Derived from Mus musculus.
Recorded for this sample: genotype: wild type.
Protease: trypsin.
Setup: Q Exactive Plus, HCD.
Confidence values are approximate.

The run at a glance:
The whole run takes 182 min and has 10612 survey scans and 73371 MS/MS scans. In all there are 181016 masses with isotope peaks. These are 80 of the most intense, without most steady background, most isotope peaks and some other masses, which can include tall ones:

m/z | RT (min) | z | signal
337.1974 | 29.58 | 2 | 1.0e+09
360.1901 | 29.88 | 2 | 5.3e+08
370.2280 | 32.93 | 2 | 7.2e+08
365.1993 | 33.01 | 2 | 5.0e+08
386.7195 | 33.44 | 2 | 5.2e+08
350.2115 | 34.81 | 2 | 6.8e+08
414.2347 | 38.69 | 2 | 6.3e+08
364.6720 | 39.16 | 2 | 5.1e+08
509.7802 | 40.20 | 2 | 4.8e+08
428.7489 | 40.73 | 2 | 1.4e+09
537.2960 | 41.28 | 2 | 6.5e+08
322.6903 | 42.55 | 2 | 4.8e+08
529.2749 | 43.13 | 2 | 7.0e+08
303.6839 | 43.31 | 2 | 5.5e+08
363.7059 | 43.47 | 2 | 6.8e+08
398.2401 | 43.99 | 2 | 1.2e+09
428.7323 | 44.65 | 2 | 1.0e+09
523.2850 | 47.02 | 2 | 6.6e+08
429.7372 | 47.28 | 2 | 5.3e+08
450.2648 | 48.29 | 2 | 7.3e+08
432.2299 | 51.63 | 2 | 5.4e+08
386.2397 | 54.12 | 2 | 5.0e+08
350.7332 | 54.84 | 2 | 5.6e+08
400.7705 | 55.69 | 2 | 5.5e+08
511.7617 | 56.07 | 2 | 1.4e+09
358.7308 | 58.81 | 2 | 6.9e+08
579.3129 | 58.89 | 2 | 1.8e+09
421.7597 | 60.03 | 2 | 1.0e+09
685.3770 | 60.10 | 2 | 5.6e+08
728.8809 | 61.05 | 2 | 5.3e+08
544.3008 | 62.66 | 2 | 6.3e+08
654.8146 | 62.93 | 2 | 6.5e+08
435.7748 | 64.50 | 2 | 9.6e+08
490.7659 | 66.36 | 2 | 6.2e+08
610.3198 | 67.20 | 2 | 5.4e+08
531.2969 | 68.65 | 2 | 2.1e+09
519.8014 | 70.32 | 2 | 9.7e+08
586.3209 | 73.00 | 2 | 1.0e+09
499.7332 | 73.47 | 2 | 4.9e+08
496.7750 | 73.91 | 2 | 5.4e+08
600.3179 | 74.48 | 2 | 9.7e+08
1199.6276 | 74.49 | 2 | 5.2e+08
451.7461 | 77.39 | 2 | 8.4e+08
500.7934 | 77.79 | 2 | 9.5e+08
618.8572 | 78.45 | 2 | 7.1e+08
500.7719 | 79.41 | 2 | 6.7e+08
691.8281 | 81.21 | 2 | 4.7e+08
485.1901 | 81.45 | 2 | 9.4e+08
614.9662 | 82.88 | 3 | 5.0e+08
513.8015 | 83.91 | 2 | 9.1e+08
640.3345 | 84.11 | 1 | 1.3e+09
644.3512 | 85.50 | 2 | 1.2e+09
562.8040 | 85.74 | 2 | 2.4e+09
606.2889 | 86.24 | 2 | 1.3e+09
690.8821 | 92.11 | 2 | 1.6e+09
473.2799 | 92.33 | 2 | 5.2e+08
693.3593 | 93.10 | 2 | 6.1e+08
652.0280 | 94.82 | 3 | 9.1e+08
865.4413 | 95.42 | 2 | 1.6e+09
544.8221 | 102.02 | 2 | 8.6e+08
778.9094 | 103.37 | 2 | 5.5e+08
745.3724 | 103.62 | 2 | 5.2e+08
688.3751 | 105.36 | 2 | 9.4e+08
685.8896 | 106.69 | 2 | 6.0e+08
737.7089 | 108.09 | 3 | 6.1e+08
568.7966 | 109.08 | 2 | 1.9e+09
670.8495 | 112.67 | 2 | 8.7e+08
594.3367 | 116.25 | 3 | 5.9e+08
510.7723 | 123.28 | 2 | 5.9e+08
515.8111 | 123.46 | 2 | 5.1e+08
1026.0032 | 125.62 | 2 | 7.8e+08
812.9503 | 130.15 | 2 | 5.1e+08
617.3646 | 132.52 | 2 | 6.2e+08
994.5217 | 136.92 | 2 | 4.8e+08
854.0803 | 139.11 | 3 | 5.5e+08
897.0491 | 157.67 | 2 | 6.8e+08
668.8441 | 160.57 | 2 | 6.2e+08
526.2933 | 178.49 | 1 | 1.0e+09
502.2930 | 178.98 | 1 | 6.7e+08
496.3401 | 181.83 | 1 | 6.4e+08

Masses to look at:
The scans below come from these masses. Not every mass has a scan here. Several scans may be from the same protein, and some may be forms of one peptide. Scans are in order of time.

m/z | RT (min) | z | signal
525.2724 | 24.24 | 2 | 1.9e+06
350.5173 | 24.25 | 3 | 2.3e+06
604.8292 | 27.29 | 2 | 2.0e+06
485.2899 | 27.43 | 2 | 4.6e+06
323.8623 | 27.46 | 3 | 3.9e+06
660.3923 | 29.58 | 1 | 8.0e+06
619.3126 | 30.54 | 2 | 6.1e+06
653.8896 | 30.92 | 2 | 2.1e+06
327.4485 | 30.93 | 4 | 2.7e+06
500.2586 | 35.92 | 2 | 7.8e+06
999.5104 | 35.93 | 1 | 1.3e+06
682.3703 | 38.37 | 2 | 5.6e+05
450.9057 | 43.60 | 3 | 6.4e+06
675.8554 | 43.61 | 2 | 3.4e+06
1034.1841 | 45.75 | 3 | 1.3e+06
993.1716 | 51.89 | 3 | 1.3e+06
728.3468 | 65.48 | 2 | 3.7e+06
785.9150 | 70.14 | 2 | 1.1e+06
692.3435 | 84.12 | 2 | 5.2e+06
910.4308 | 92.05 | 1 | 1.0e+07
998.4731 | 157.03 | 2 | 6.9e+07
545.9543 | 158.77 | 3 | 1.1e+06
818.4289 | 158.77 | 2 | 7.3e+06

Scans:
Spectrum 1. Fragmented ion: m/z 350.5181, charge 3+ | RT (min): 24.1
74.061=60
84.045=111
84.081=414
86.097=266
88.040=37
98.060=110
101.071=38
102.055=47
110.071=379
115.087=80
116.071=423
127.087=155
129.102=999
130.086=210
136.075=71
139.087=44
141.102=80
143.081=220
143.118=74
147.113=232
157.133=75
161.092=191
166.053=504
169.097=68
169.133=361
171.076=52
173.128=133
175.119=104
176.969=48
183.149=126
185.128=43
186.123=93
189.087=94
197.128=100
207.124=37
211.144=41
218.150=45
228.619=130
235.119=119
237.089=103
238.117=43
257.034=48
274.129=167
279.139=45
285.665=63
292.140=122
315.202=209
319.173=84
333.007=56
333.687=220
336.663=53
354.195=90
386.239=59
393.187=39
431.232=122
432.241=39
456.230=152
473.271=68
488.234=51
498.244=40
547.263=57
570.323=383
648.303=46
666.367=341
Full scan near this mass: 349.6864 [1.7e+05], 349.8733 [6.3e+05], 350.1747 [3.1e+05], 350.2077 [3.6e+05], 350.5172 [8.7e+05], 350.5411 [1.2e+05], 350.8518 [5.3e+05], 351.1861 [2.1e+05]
Ions assigned: 129.10 y1-H2O, 84.08 imm. K-NH3, 570.32 y6, 110.07 imm. H, 147.11 y1, 130.09 y1-NH3, 315.20 y3, 161.09 a2, 292.14 internal-GPH, 431.23 y9 2+, 189.09 b2, 354.20 y7 2+, 473.27 y5, 285.67 y6 2+, 74.06 y1 2+, 386.24 y4, 171.08 b2-H2O, 218.15 y2, 393.19 internal-TGPH
Possible identities:
1) STGPHPSAPAK	99%
Source protein: Protein piccolo (Pclo, Q9QYX7)

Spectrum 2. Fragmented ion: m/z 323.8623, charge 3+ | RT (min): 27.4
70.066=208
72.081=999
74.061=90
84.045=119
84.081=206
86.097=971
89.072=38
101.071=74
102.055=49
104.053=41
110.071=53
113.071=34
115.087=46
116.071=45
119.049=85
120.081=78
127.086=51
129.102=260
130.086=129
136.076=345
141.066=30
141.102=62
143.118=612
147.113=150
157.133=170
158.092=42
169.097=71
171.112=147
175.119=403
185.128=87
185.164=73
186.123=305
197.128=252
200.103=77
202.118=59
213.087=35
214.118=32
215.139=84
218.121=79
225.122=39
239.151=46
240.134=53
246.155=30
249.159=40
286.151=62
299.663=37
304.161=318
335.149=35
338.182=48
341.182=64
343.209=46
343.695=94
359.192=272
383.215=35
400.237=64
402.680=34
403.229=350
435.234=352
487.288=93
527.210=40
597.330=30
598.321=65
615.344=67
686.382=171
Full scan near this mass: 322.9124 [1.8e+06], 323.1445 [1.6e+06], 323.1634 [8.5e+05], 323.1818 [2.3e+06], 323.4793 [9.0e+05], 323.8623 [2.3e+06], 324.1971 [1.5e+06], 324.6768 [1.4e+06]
Ions assigned: 72.08 imm. V, 86.10 imm. L/I, 143.12 a2, 403.23 b8-H2O 2+, 359.19 y3, 129.10 y1-H2O, 70.07 imm. P, 84.08 imm. K-NH3, 686.38 y6, 157.13 internal-LA-CO, 147.11 y1, 171.11 b2, 130.09 y1-NH3, 84.05 imm. Q-NH3, 343.70 y6 2+, 487.29 y4, 74.06 y1 2+, 185.13 internal-LA, 200.10 internal-AQ, 101.07 imm. Q, 615.34 y5, 598.32 y5-NH3, 400.24 y7 2+, 341.18 y3-H2O, 299.66 y5-NH3 2+, 213.09 internal-PD, 597.33 y5-H2O
Possible identities:
1) AVLAQKPDK	99%
Source protein: Protein piccolo (Pclo, Q9QYX7)

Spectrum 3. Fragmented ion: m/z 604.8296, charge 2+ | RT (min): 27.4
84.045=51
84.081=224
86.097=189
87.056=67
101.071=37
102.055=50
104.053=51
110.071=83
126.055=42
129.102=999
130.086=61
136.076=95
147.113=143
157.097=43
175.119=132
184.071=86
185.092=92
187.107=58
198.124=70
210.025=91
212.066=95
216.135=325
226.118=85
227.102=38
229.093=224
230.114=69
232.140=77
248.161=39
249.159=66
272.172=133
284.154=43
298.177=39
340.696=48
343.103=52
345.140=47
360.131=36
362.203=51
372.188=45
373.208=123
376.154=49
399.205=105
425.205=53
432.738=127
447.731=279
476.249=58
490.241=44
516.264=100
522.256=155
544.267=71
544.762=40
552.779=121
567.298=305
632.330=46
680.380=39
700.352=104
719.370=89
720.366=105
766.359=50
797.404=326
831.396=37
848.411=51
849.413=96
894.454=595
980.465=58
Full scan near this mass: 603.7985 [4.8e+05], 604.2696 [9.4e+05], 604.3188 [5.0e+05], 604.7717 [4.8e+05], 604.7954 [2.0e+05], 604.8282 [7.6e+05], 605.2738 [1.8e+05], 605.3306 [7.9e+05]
Ions assigned: 129.10 y1-H2O, 894.45 y8, 797.40 y7, 447.73 y8 2+, 84.08 imm. K-NH3, 522.26 internal-PPPTE, 147.11 y1, 373.21 y3, 399.21 y7 2+, 700.35 y6, 130.09 y1-NH3, 187.11 b2, 425.21 internal-PPTE, 84.05 imm. E-H2O, 102.06 imm. E, 298.18 b3-NH3
Possible identities:
1) VSKPPPTEPEK	99%
Source protein: Protein piccolo (Pclo, Q9QYX7)

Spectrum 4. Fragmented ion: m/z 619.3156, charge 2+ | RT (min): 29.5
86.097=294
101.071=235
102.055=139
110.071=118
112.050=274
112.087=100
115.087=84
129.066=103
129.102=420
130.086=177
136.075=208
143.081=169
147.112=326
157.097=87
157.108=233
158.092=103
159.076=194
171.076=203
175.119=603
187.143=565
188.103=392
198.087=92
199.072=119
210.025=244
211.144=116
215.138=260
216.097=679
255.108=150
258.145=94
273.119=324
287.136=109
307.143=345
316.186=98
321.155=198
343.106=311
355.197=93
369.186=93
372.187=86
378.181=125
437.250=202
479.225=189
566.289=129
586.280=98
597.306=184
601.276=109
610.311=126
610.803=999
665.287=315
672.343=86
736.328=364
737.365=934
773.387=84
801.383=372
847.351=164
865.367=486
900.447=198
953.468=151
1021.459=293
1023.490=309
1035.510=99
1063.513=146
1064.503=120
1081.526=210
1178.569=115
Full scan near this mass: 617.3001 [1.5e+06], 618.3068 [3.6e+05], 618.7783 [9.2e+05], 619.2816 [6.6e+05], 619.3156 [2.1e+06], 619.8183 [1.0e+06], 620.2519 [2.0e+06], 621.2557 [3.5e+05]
Ions assigned: 610.80 precursor-NH3 2+, 175.12 y1, 801.38 b7, 101.07 imm. Q, 157.11 y1-H2O, 1081.53 y9, 136.08 imm. Y, 437.25 y3, 321.16 y2-NH3, 900.45 b8, 953.47 y8, 1063.51 b9, 102.06 imm. E, 566.29 y4, 610.31 precursor-H2O 2+, 1064.50 y9-NH3, 287.14 internal-TAN, 158.09 y1-NH3, 112.09 imm. R-NH3, 369.19 b3-NH3, 672.34 b6, 773.39 a7
Possible identities:
1) RQTTANEVYR	99%
Source protein: Protein piccolo (Pclo, Q9QYX7)

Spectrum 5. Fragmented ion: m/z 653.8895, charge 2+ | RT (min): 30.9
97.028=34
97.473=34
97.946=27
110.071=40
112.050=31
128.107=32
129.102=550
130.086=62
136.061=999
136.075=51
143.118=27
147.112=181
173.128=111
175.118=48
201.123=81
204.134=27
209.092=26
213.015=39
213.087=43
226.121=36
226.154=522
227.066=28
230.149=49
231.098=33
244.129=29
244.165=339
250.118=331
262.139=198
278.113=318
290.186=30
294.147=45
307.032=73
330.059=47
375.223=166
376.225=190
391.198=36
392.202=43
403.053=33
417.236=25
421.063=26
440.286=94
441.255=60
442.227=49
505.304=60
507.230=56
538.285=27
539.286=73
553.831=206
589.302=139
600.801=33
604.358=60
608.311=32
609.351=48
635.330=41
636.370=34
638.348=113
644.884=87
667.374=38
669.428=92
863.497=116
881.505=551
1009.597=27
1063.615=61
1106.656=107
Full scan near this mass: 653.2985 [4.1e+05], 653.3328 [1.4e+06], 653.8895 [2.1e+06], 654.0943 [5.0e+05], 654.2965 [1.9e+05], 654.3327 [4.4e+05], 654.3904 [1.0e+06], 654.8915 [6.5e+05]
Ions assigned: 881.51 y8, 129.10 y1-H2O, 226.15 y2-H2O, 244.17 y2, 553.83 y10 2+, 147.11 y1, 863.50 y8-H2O, 638.35 b6, 173.13 a2, 1106.66 y10, 440.29 y4, 669.43 y6, 644.88 precursor-H2O 2+, 201.12 b2, 130.09 y1-NH3, 1063.62 b10, 604.36 y11 2+, 441.26 y8 2+, 505.30 y9 2+, 442.23 internal-KPDT, 667.37 internal-PKPDTK, 1009.60 y9
Possible identities:
1) VTPKPDTKPVPK	99%
Source protein: Protein piccolo (Pclo, Q9QYX7)

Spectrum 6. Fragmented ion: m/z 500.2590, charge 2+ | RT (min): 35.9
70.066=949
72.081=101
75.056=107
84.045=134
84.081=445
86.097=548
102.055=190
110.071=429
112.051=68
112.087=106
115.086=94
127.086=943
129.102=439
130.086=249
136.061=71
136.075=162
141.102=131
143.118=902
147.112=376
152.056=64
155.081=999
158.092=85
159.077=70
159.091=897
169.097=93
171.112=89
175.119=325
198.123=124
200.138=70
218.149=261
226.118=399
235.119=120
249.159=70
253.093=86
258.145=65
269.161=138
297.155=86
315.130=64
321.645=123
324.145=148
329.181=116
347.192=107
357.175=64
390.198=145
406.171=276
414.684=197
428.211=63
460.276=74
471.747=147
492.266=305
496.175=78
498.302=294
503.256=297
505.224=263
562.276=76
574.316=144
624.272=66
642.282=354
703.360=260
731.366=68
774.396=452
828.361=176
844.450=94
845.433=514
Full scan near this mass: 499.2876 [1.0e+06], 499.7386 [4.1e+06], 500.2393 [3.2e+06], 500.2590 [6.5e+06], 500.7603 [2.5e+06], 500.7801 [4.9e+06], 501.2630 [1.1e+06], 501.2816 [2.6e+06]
Ions assigned: 155.08 b2, 70.07 imm. P, 127.09 a2, 86.10 imm. L/I, 845.43 y8, 774.40 y7, 84.08 imm. K-NH3, 129.10 y1-H2O, 226.12 b3, 147.11 y1, 218.15 y2, 703.36 y6, 130.09 y1-NH3, 102.06 imm. E, 471.75 y9 2+, 574.32 y5, 269.16 a4, 84.05 imm. E-H2O, 141.10 internal-PA-CO, 198.12 a3, 329.18 y3-H2O, 347.19 y3, 169.10 internal-PA, 297.16 b4, 460.28 y4, 200.14 y2-H2O, 315.13 internal-AEN, 357.18 internal-ENL, 428.21 internal-AENL
Possible identities:
1) GPAAENLEAK	99%
Source protein: Protein piccolo (Pclo, Q9QYX7)

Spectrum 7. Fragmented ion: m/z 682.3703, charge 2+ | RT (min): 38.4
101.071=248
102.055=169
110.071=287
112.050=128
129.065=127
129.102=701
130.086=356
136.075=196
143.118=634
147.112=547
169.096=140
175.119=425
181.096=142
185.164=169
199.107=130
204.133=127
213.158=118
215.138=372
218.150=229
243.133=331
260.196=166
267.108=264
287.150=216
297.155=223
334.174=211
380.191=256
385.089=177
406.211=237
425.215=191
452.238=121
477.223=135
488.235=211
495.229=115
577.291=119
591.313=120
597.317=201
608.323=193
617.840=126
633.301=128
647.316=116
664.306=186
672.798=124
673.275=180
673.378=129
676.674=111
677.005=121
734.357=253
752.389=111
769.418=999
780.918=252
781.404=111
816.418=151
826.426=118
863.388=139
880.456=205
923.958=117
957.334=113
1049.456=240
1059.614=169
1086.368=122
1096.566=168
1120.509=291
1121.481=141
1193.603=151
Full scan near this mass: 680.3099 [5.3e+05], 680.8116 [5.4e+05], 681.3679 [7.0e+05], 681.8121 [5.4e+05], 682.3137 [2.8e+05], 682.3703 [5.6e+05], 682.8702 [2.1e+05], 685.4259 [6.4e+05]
Ions assigned: 769.42 y8, 129.10 y1-H2O, 143.12 a1, 147.11 y1, 130.09 y1-NH3, 380.19 internal-QPGP, 101.07 imm. Q, 218.15 y2, 297.16 internal-PAQ, 880.46 y9-NH3, 597.32 y12 2+, 425.22 internal-PAQQ, 1096.57 y11, 752.39 y8-NH3
Possible identities:
1) (+57.02)-LPAQQPGPQTAAK	40%
Source protein: Protein piccolo (Pclo, Q9QYX7), if the peptide is right

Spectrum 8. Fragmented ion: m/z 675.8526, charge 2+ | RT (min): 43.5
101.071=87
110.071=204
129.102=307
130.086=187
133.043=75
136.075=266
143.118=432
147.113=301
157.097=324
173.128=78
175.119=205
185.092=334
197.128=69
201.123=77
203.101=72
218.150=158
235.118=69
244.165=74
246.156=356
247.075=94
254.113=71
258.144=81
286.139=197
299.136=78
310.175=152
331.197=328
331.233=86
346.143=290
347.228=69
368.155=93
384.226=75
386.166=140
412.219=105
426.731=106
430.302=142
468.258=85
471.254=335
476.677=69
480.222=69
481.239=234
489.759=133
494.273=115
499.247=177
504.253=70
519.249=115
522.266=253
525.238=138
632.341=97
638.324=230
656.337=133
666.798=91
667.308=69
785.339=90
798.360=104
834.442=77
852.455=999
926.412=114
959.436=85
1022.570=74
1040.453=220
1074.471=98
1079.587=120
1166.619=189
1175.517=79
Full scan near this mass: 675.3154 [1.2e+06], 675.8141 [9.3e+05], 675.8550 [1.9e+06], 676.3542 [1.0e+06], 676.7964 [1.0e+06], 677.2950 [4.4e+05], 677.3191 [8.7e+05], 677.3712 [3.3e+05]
Ions assigned: 852.46 y8, 471.25 a6, 185.09 b2, 331.20 y3, 157.10 a2, 129.10 y1-H2O, 147.11 y1, 522.27 internal-PVSTH, 481.24 b6-H2O, 638.32 y6-H2O, 110.07 imm. H, 1166.62 y12, 130.09 y1-NH3, 499.25 b6, 386.17 b5, 656.34 y6, 1079.59 y11, 426.73 y8 2+, 412.22 internal-PSGGL, 632.34 y13 2+, 368.16 b5-H2O, 468.26 y4, 299.14 internal-PSGG, 834.44 y8-H2O, 1022.57 y10, 254.11 b3-H2O, 197.13 internal-PV, 235.12 internal-HP
Possible identities:
1) SPSGGLPVSTHPSK	99%
Source protein: Protein piccolo (Pclo, Q9QYX7)

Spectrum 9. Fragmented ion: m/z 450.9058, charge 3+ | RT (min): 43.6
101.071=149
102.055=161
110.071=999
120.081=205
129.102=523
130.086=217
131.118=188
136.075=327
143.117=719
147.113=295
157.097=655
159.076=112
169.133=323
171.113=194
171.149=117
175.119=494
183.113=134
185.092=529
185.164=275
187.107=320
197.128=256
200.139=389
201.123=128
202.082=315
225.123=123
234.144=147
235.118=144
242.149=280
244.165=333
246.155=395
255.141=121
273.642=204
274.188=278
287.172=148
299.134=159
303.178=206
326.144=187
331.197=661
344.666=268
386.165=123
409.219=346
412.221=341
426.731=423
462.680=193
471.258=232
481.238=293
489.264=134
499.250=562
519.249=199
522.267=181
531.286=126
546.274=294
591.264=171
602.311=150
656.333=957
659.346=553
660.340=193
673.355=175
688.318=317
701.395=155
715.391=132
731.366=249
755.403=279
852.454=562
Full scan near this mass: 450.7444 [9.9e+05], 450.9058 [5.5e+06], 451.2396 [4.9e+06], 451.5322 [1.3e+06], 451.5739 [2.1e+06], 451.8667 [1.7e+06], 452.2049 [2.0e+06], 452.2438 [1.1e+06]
The same neutral mass as scan 8, at another charge and at about the same time. Shared peaks include scan 8's b2, b5, b6, y1, y3, y6, y8 and y8 2+.
Ions assigned: 110.07 imm. H, 656.33 y6, 331.20 y3, 157.10 a2, 499.25 b6, 852.45 y8, 185.09 b2, 129.10 y1-H2O, 426.73 y8 2+, 412.22 internal-PSGGL, 202.08 internal-SGG, 147.11 y1, 481.24 b6-H2O, 755.40 y7, 471.26 a6, 130.09 y1-NH3, 326.14 internal-STH, 522.27 internal-PVSTH, 299.13 internal-PSGG, 234.14 y2, 531.29 y11-H2O 2+, 386.17 b5
Possible identities:
1) SPSGGLPVSTHPSK	99%
Source protein: Protein piccolo (Pclo, Q9QYX7)

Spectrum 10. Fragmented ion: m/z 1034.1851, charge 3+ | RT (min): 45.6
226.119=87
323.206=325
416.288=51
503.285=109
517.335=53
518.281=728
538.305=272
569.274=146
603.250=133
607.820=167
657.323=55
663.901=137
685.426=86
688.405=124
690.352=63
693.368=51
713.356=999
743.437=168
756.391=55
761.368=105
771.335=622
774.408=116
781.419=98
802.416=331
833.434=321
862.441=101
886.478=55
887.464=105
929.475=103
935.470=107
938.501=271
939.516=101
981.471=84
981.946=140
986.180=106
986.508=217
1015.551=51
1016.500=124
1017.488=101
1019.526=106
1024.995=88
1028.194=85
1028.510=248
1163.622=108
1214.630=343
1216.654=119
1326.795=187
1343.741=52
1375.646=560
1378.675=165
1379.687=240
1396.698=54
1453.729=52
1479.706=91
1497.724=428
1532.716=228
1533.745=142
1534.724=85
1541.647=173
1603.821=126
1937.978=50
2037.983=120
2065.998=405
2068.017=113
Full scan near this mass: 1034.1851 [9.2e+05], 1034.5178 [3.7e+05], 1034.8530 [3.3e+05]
Ions assigned: 713.36 y6, 518.28 y9 2+, 1497.72 b16, 2066.00 b21, 802.42 y14 2+, 323.21 internal-PPK, 938.50 y8, 1028.51 precursor-NH3 3+, 1379.69 y26 2+, 1378.68 b15-H2O, 1603.82 y14, 2037.98 a21, 1163.62 y10, 1479.71 b16-H2O, 1025.00 b21-NH3 2+, 1028.19 precursor-H2O 3+, 1396.70 b15
Possible identities:
1) GSPTPSGTRPTTGQATPQSQQPPKPPEQSR	60%
Source protein: Protein piccolo (Pclo, Q9QYX7), if the peptide is right

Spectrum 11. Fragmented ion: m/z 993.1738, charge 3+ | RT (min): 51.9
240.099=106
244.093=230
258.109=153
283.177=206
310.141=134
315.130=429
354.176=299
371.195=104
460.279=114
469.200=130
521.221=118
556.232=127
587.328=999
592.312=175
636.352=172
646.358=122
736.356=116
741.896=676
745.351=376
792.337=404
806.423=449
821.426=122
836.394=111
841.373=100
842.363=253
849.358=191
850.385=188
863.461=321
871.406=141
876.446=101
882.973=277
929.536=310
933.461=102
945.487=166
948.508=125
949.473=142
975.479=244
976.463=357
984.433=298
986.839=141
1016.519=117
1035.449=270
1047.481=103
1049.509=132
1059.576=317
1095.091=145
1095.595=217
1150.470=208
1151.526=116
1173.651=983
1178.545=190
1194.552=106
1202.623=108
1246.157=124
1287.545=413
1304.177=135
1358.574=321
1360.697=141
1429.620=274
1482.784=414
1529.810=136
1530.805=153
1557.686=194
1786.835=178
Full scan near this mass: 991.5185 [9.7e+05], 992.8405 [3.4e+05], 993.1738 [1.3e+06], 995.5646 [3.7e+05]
Ions assigned: 587.33 y11 2+, 1173.65 y11, 741.90 y14 2+, 1482.78 y14, 863.46 y8, 1059.58 y20 2+, 354.18 internal-PQQ, 882.97 y17 2+, 842.36 b8-NH3, 1095.60 y21 2+ 13C, 283.18 internal-PGK, 1786.84 b17-NH3, 592.31 internal-PGKPPD, 636.35 internal-PQQPGK, 258.11 b2, 1095.09 y21 2+, 986.84 precursor-H2O 3+, 310.14 internal-PPD, 469.20 b4-NH3, 556.23 b5-NH3, 1246.16 y24 2+, 836.39 b16-NH3 2+, 1202.62 y23 2+, 240.10 b2-H2O, 1194.55 b11-H2O, 371.20 b3, 841.37 b8-H2O
Possible identities:
1) QELDSSQAPQQPGKPPDPGRPPQHGLSK selected as M+1	90%
Source protein: Protein piccolo (Pclo, Q9QYX7)

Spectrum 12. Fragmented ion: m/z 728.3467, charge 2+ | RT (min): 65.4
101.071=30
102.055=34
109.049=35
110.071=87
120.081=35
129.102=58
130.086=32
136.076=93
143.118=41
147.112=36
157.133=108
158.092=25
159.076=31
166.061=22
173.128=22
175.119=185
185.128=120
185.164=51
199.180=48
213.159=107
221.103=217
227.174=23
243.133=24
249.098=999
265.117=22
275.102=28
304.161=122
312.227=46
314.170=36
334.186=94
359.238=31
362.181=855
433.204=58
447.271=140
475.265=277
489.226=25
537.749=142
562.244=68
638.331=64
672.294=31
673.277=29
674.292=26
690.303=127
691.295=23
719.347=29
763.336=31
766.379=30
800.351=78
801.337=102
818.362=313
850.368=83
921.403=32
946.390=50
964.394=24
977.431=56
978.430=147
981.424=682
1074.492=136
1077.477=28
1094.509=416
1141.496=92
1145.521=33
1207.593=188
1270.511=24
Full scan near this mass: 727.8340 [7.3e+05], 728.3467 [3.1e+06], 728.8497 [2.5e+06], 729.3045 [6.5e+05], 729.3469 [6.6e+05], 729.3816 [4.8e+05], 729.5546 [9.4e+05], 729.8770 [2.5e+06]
Ions assigned: 249.10 b2, 362.18 b3, 981.42 y7, 1094.51 y8, 818.36 y6, 475.27 b4, 221.10 a2, 1207.59 y9, 175.12 y1, 447.27 a4, 690.30 y5, 304.16 y2, 801.34 y6-NH3, 334.19 a3, 136.08 imm. Y, 110.07 imm. H, 800.35 y6-H2O, 562.24 y4, 638.33 b5, 433.20 y3, 199.18 internal-LL-CO, 102.06 imm. E, 672.29 y5-H2O, 766.38 b6, 101.07 imm. Q, 673.28 y5-NH3, 1077.48 y8-NH3, 158.09 y1-NH3, 964.39 y7-NH3, 227.17 internal-LL
Possible identities:
1) (-17.03)-QHLLYQQEEER	99%
Source protein: Protein piccolo (Pclo, Q9QYX7)

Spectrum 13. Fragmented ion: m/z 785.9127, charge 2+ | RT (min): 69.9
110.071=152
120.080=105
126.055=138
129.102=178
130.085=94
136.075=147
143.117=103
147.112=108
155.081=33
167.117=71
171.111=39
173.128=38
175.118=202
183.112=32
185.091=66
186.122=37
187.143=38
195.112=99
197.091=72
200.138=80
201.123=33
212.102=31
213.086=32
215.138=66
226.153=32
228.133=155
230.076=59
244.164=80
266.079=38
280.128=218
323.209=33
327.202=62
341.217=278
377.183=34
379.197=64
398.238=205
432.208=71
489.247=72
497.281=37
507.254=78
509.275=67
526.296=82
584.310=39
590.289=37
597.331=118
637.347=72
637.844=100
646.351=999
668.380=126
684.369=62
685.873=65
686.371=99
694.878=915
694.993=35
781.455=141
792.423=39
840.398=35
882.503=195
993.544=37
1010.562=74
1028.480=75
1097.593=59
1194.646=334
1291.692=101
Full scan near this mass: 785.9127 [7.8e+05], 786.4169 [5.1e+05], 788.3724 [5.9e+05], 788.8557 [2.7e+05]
Ions assigned: 646.35 y13 2+, 694.88 y14 2+, 1194.65 y12, 341.22 y3, 280.13 b3, 398.24 y4, 882.50 y9, 129.10 y1-H2O, 781.46 y8, 597.33 y6, 147.11 y1, 1291.69 y13, 637.84 y13-NH3 2+, 195.11 internal-PP, 686.37 y14-NH3 2+, 130.09 y1-NH3, 526.30 y5, 244.16 y2, 507.25 internal-PPPSQ, 1010.56 y10, 637.35 y13-H2O 2+, 167.12 internal-PP-CO, 509.28 y5-NH3, 185.09 internal-PS, 215.14 internal-TL, 685.87 y14-H2O 2+, 379.20 internal-PPPS, 1097.59 y11, 187.14 internal-TL-CO, 377.18 b4, 155.08 a2, 323.21 y3-H2O, 226.15 y2-H2O
Possible identities:
1) (-17.03)-QAPPPSQTLAAQGPPK	99%
Source protein: Protein piccolo (Pclo, Q9QYX7)

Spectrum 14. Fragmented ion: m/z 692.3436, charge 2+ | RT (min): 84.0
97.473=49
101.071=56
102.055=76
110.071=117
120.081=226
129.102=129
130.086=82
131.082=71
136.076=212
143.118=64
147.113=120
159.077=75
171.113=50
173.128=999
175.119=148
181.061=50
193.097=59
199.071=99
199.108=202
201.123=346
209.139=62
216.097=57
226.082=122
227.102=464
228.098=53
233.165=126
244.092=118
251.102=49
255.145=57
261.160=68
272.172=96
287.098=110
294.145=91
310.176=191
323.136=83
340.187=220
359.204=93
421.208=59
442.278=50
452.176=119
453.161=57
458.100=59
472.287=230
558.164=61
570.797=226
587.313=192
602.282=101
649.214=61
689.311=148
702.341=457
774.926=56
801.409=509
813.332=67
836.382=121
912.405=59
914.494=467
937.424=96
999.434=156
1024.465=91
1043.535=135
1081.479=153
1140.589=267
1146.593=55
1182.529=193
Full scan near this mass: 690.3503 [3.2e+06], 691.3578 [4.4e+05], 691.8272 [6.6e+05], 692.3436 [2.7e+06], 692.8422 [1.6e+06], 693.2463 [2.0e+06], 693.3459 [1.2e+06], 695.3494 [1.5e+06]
Ions assigned: 801.41 y7, 914.49 y8, 702.34 y6, 1140.59 y10, 472.29 y4, 570.80 y10 2+, 340.19 internal-PEL, 587.31 y5, 175.12 y1, 1043.54 y9, 226.08 b2-H2O, 452.18 b4-H2O, 244.09 b2, 272.17 y2, 359.20 y3, 323.14 b3-H2O, 102.06 a1, 255.15 y2-NH3, 453.16 b4-NH3, 216.10 a2
Possible identities:
1) ENPELVDDLSPR	99%
Source protein: Protein piccolo (Pclo, Q9QYX7)

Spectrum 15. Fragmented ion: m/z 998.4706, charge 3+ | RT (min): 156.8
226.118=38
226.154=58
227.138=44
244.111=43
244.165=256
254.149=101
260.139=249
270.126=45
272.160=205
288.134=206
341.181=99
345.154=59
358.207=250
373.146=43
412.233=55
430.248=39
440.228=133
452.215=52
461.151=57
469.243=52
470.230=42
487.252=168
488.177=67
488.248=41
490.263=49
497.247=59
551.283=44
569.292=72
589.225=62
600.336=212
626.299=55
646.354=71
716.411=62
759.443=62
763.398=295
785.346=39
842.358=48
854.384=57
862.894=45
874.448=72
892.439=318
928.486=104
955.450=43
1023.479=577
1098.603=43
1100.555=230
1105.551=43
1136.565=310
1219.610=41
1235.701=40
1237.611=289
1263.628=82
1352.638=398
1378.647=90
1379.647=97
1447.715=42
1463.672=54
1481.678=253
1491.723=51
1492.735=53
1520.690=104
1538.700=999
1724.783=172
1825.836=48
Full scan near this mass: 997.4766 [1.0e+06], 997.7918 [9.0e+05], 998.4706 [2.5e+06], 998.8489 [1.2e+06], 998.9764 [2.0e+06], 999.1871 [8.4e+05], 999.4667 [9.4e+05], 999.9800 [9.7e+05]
Ions assigned: 1100.56 y10, 1379.65 y12 13C, 1378.65 y12, 1263.63 y11, 874.45 y8, 646.35 y6, 759.44 y7, 461.15 b4, 1492.74 y13 13C, 1491.72 y13, 490.26 y4
Possible identities:
1) DSEEISSTYFPGSVIDYPEDIGVSLDR selected as M+3	90%
Source protein: Protein piccolo (Pclo, Q9QYX7)

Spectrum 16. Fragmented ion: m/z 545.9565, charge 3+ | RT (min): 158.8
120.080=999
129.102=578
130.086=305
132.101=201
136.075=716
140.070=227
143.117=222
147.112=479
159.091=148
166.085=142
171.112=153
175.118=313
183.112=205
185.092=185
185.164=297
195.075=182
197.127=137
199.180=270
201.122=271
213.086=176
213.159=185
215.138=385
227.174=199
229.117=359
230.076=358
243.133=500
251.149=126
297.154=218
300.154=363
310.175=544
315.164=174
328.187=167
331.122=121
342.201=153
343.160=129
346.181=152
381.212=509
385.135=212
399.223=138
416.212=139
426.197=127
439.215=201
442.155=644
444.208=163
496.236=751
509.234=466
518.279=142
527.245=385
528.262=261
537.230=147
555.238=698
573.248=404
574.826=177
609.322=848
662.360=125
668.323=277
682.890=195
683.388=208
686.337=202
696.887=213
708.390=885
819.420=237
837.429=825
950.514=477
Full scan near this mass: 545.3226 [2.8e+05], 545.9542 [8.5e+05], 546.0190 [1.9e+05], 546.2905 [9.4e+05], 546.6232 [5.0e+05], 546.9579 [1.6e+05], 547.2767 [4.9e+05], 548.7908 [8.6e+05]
Ions assigned: 708.39 y6, 609.32 y5, 837.43 y7, 496.24 y4, 136.08 imm. Y, 555.24 b6-H2O, 442.16 b5-H2O, 129.10 y1-H2O, 310.18 y2, 381.21 y3, 243.13 internal-LE, 147.11 y1, 950.51 y8, 573.25 b6, 215.14 internal-LE-CO, 300.15 internal-LDA, 229.12 internal-EV, 230.08 internal-GDG, 130.09 y1-NH3, 185.16 internal-VL-CO, 668.32 b7-H2O, 201.12 internal-EV-CO, 199.18 internal-II-CO, 819.42 y7-H2O, 143.12 internal-GI-CO, 385.14 b4-H2O, 686.34 b7, 227.17 internal-II, 213.16 internal-VL, 213.09 b2-H2O, 328.19 internal-VLD, 171.11 internal-GI, 342.20 internal-LEV, 346.18 y6-NH3 2+, 399.22 internal-DGII, 343.16 internal-GDGI, 331.12 internal-TGDG
Possible identities:
1) ETGDGIILEVLDAYK	99%
Source protein: Protein piccolo (Pclo, Q9QYX7)

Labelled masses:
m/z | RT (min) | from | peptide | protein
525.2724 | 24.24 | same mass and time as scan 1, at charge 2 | STGPHPSAPAK | Pclo
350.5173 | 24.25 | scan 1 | STGPHPSAPAK | Pclo
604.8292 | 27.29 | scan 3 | VSKPPPTEPEK | Pclo
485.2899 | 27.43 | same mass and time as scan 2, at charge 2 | AVLAQKPDK | Pclo
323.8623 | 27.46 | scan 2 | AVLAQKPDK | Pclo
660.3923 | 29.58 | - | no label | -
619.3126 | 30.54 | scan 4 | RQTTANEVYR | Pclo
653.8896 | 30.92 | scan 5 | VTPKPDTKPVPK | Pclo
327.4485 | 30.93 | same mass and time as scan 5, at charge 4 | VTPKPDTKPVPK | Pclo
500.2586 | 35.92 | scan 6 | GPAAENLEAK | Pclo
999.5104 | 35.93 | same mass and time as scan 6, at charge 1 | GPAAENLEAK | Pclo
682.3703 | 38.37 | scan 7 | (+57.02)-LPAQQPGPQTAAK (only a guess) | Pclo, if the peptide is right
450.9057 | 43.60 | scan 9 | SPSGGLPVSTHPSK | Pclo
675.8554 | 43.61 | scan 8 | SPSGGLPVSTHPSK | Pclo
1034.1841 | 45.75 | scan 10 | GSPTPSGTRPTTGQATPQSQQPPKPPEQSR (uncertain) | Pclo, if the peptide is right
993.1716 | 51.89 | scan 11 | QELDSSQAPQQPGKPPDPGRPPQHGLSK selected as M+1 | Pclo
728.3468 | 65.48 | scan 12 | (-17.03)-QHLLYQQEEER | Pclo
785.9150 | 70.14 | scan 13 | (-17.03)-QAPPPSQTLAAQGPPK | Pclo
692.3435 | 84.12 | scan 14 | ENPELVDDLSPR | Pclo
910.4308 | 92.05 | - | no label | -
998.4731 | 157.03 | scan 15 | DSEEISSTYFPGSVIDYPEDIGVSLDR selected as M+3 | Pclo
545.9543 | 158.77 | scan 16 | ETGDGIILEVLDAYK | Pclo
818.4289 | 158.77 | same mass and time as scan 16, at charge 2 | ETGDGIILEVLDAYK | Pclo

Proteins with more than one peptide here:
- Scans 1, 2, 3, 4, 5, 6, 8, 9, 11, 12, 13, 14, 15 and 16: 13 peptides of Protein piccolo (Pclo, Q9QYX7). These scans cover residues 82-109, 800-811, 904-930, 940-949, 970-989, 1430-1441, 2157-2183, 2240-2254, 2306-2319, 2684-2693 and 3194-3204 of its 5068 residues. Scans 7 and 10 may belong here too.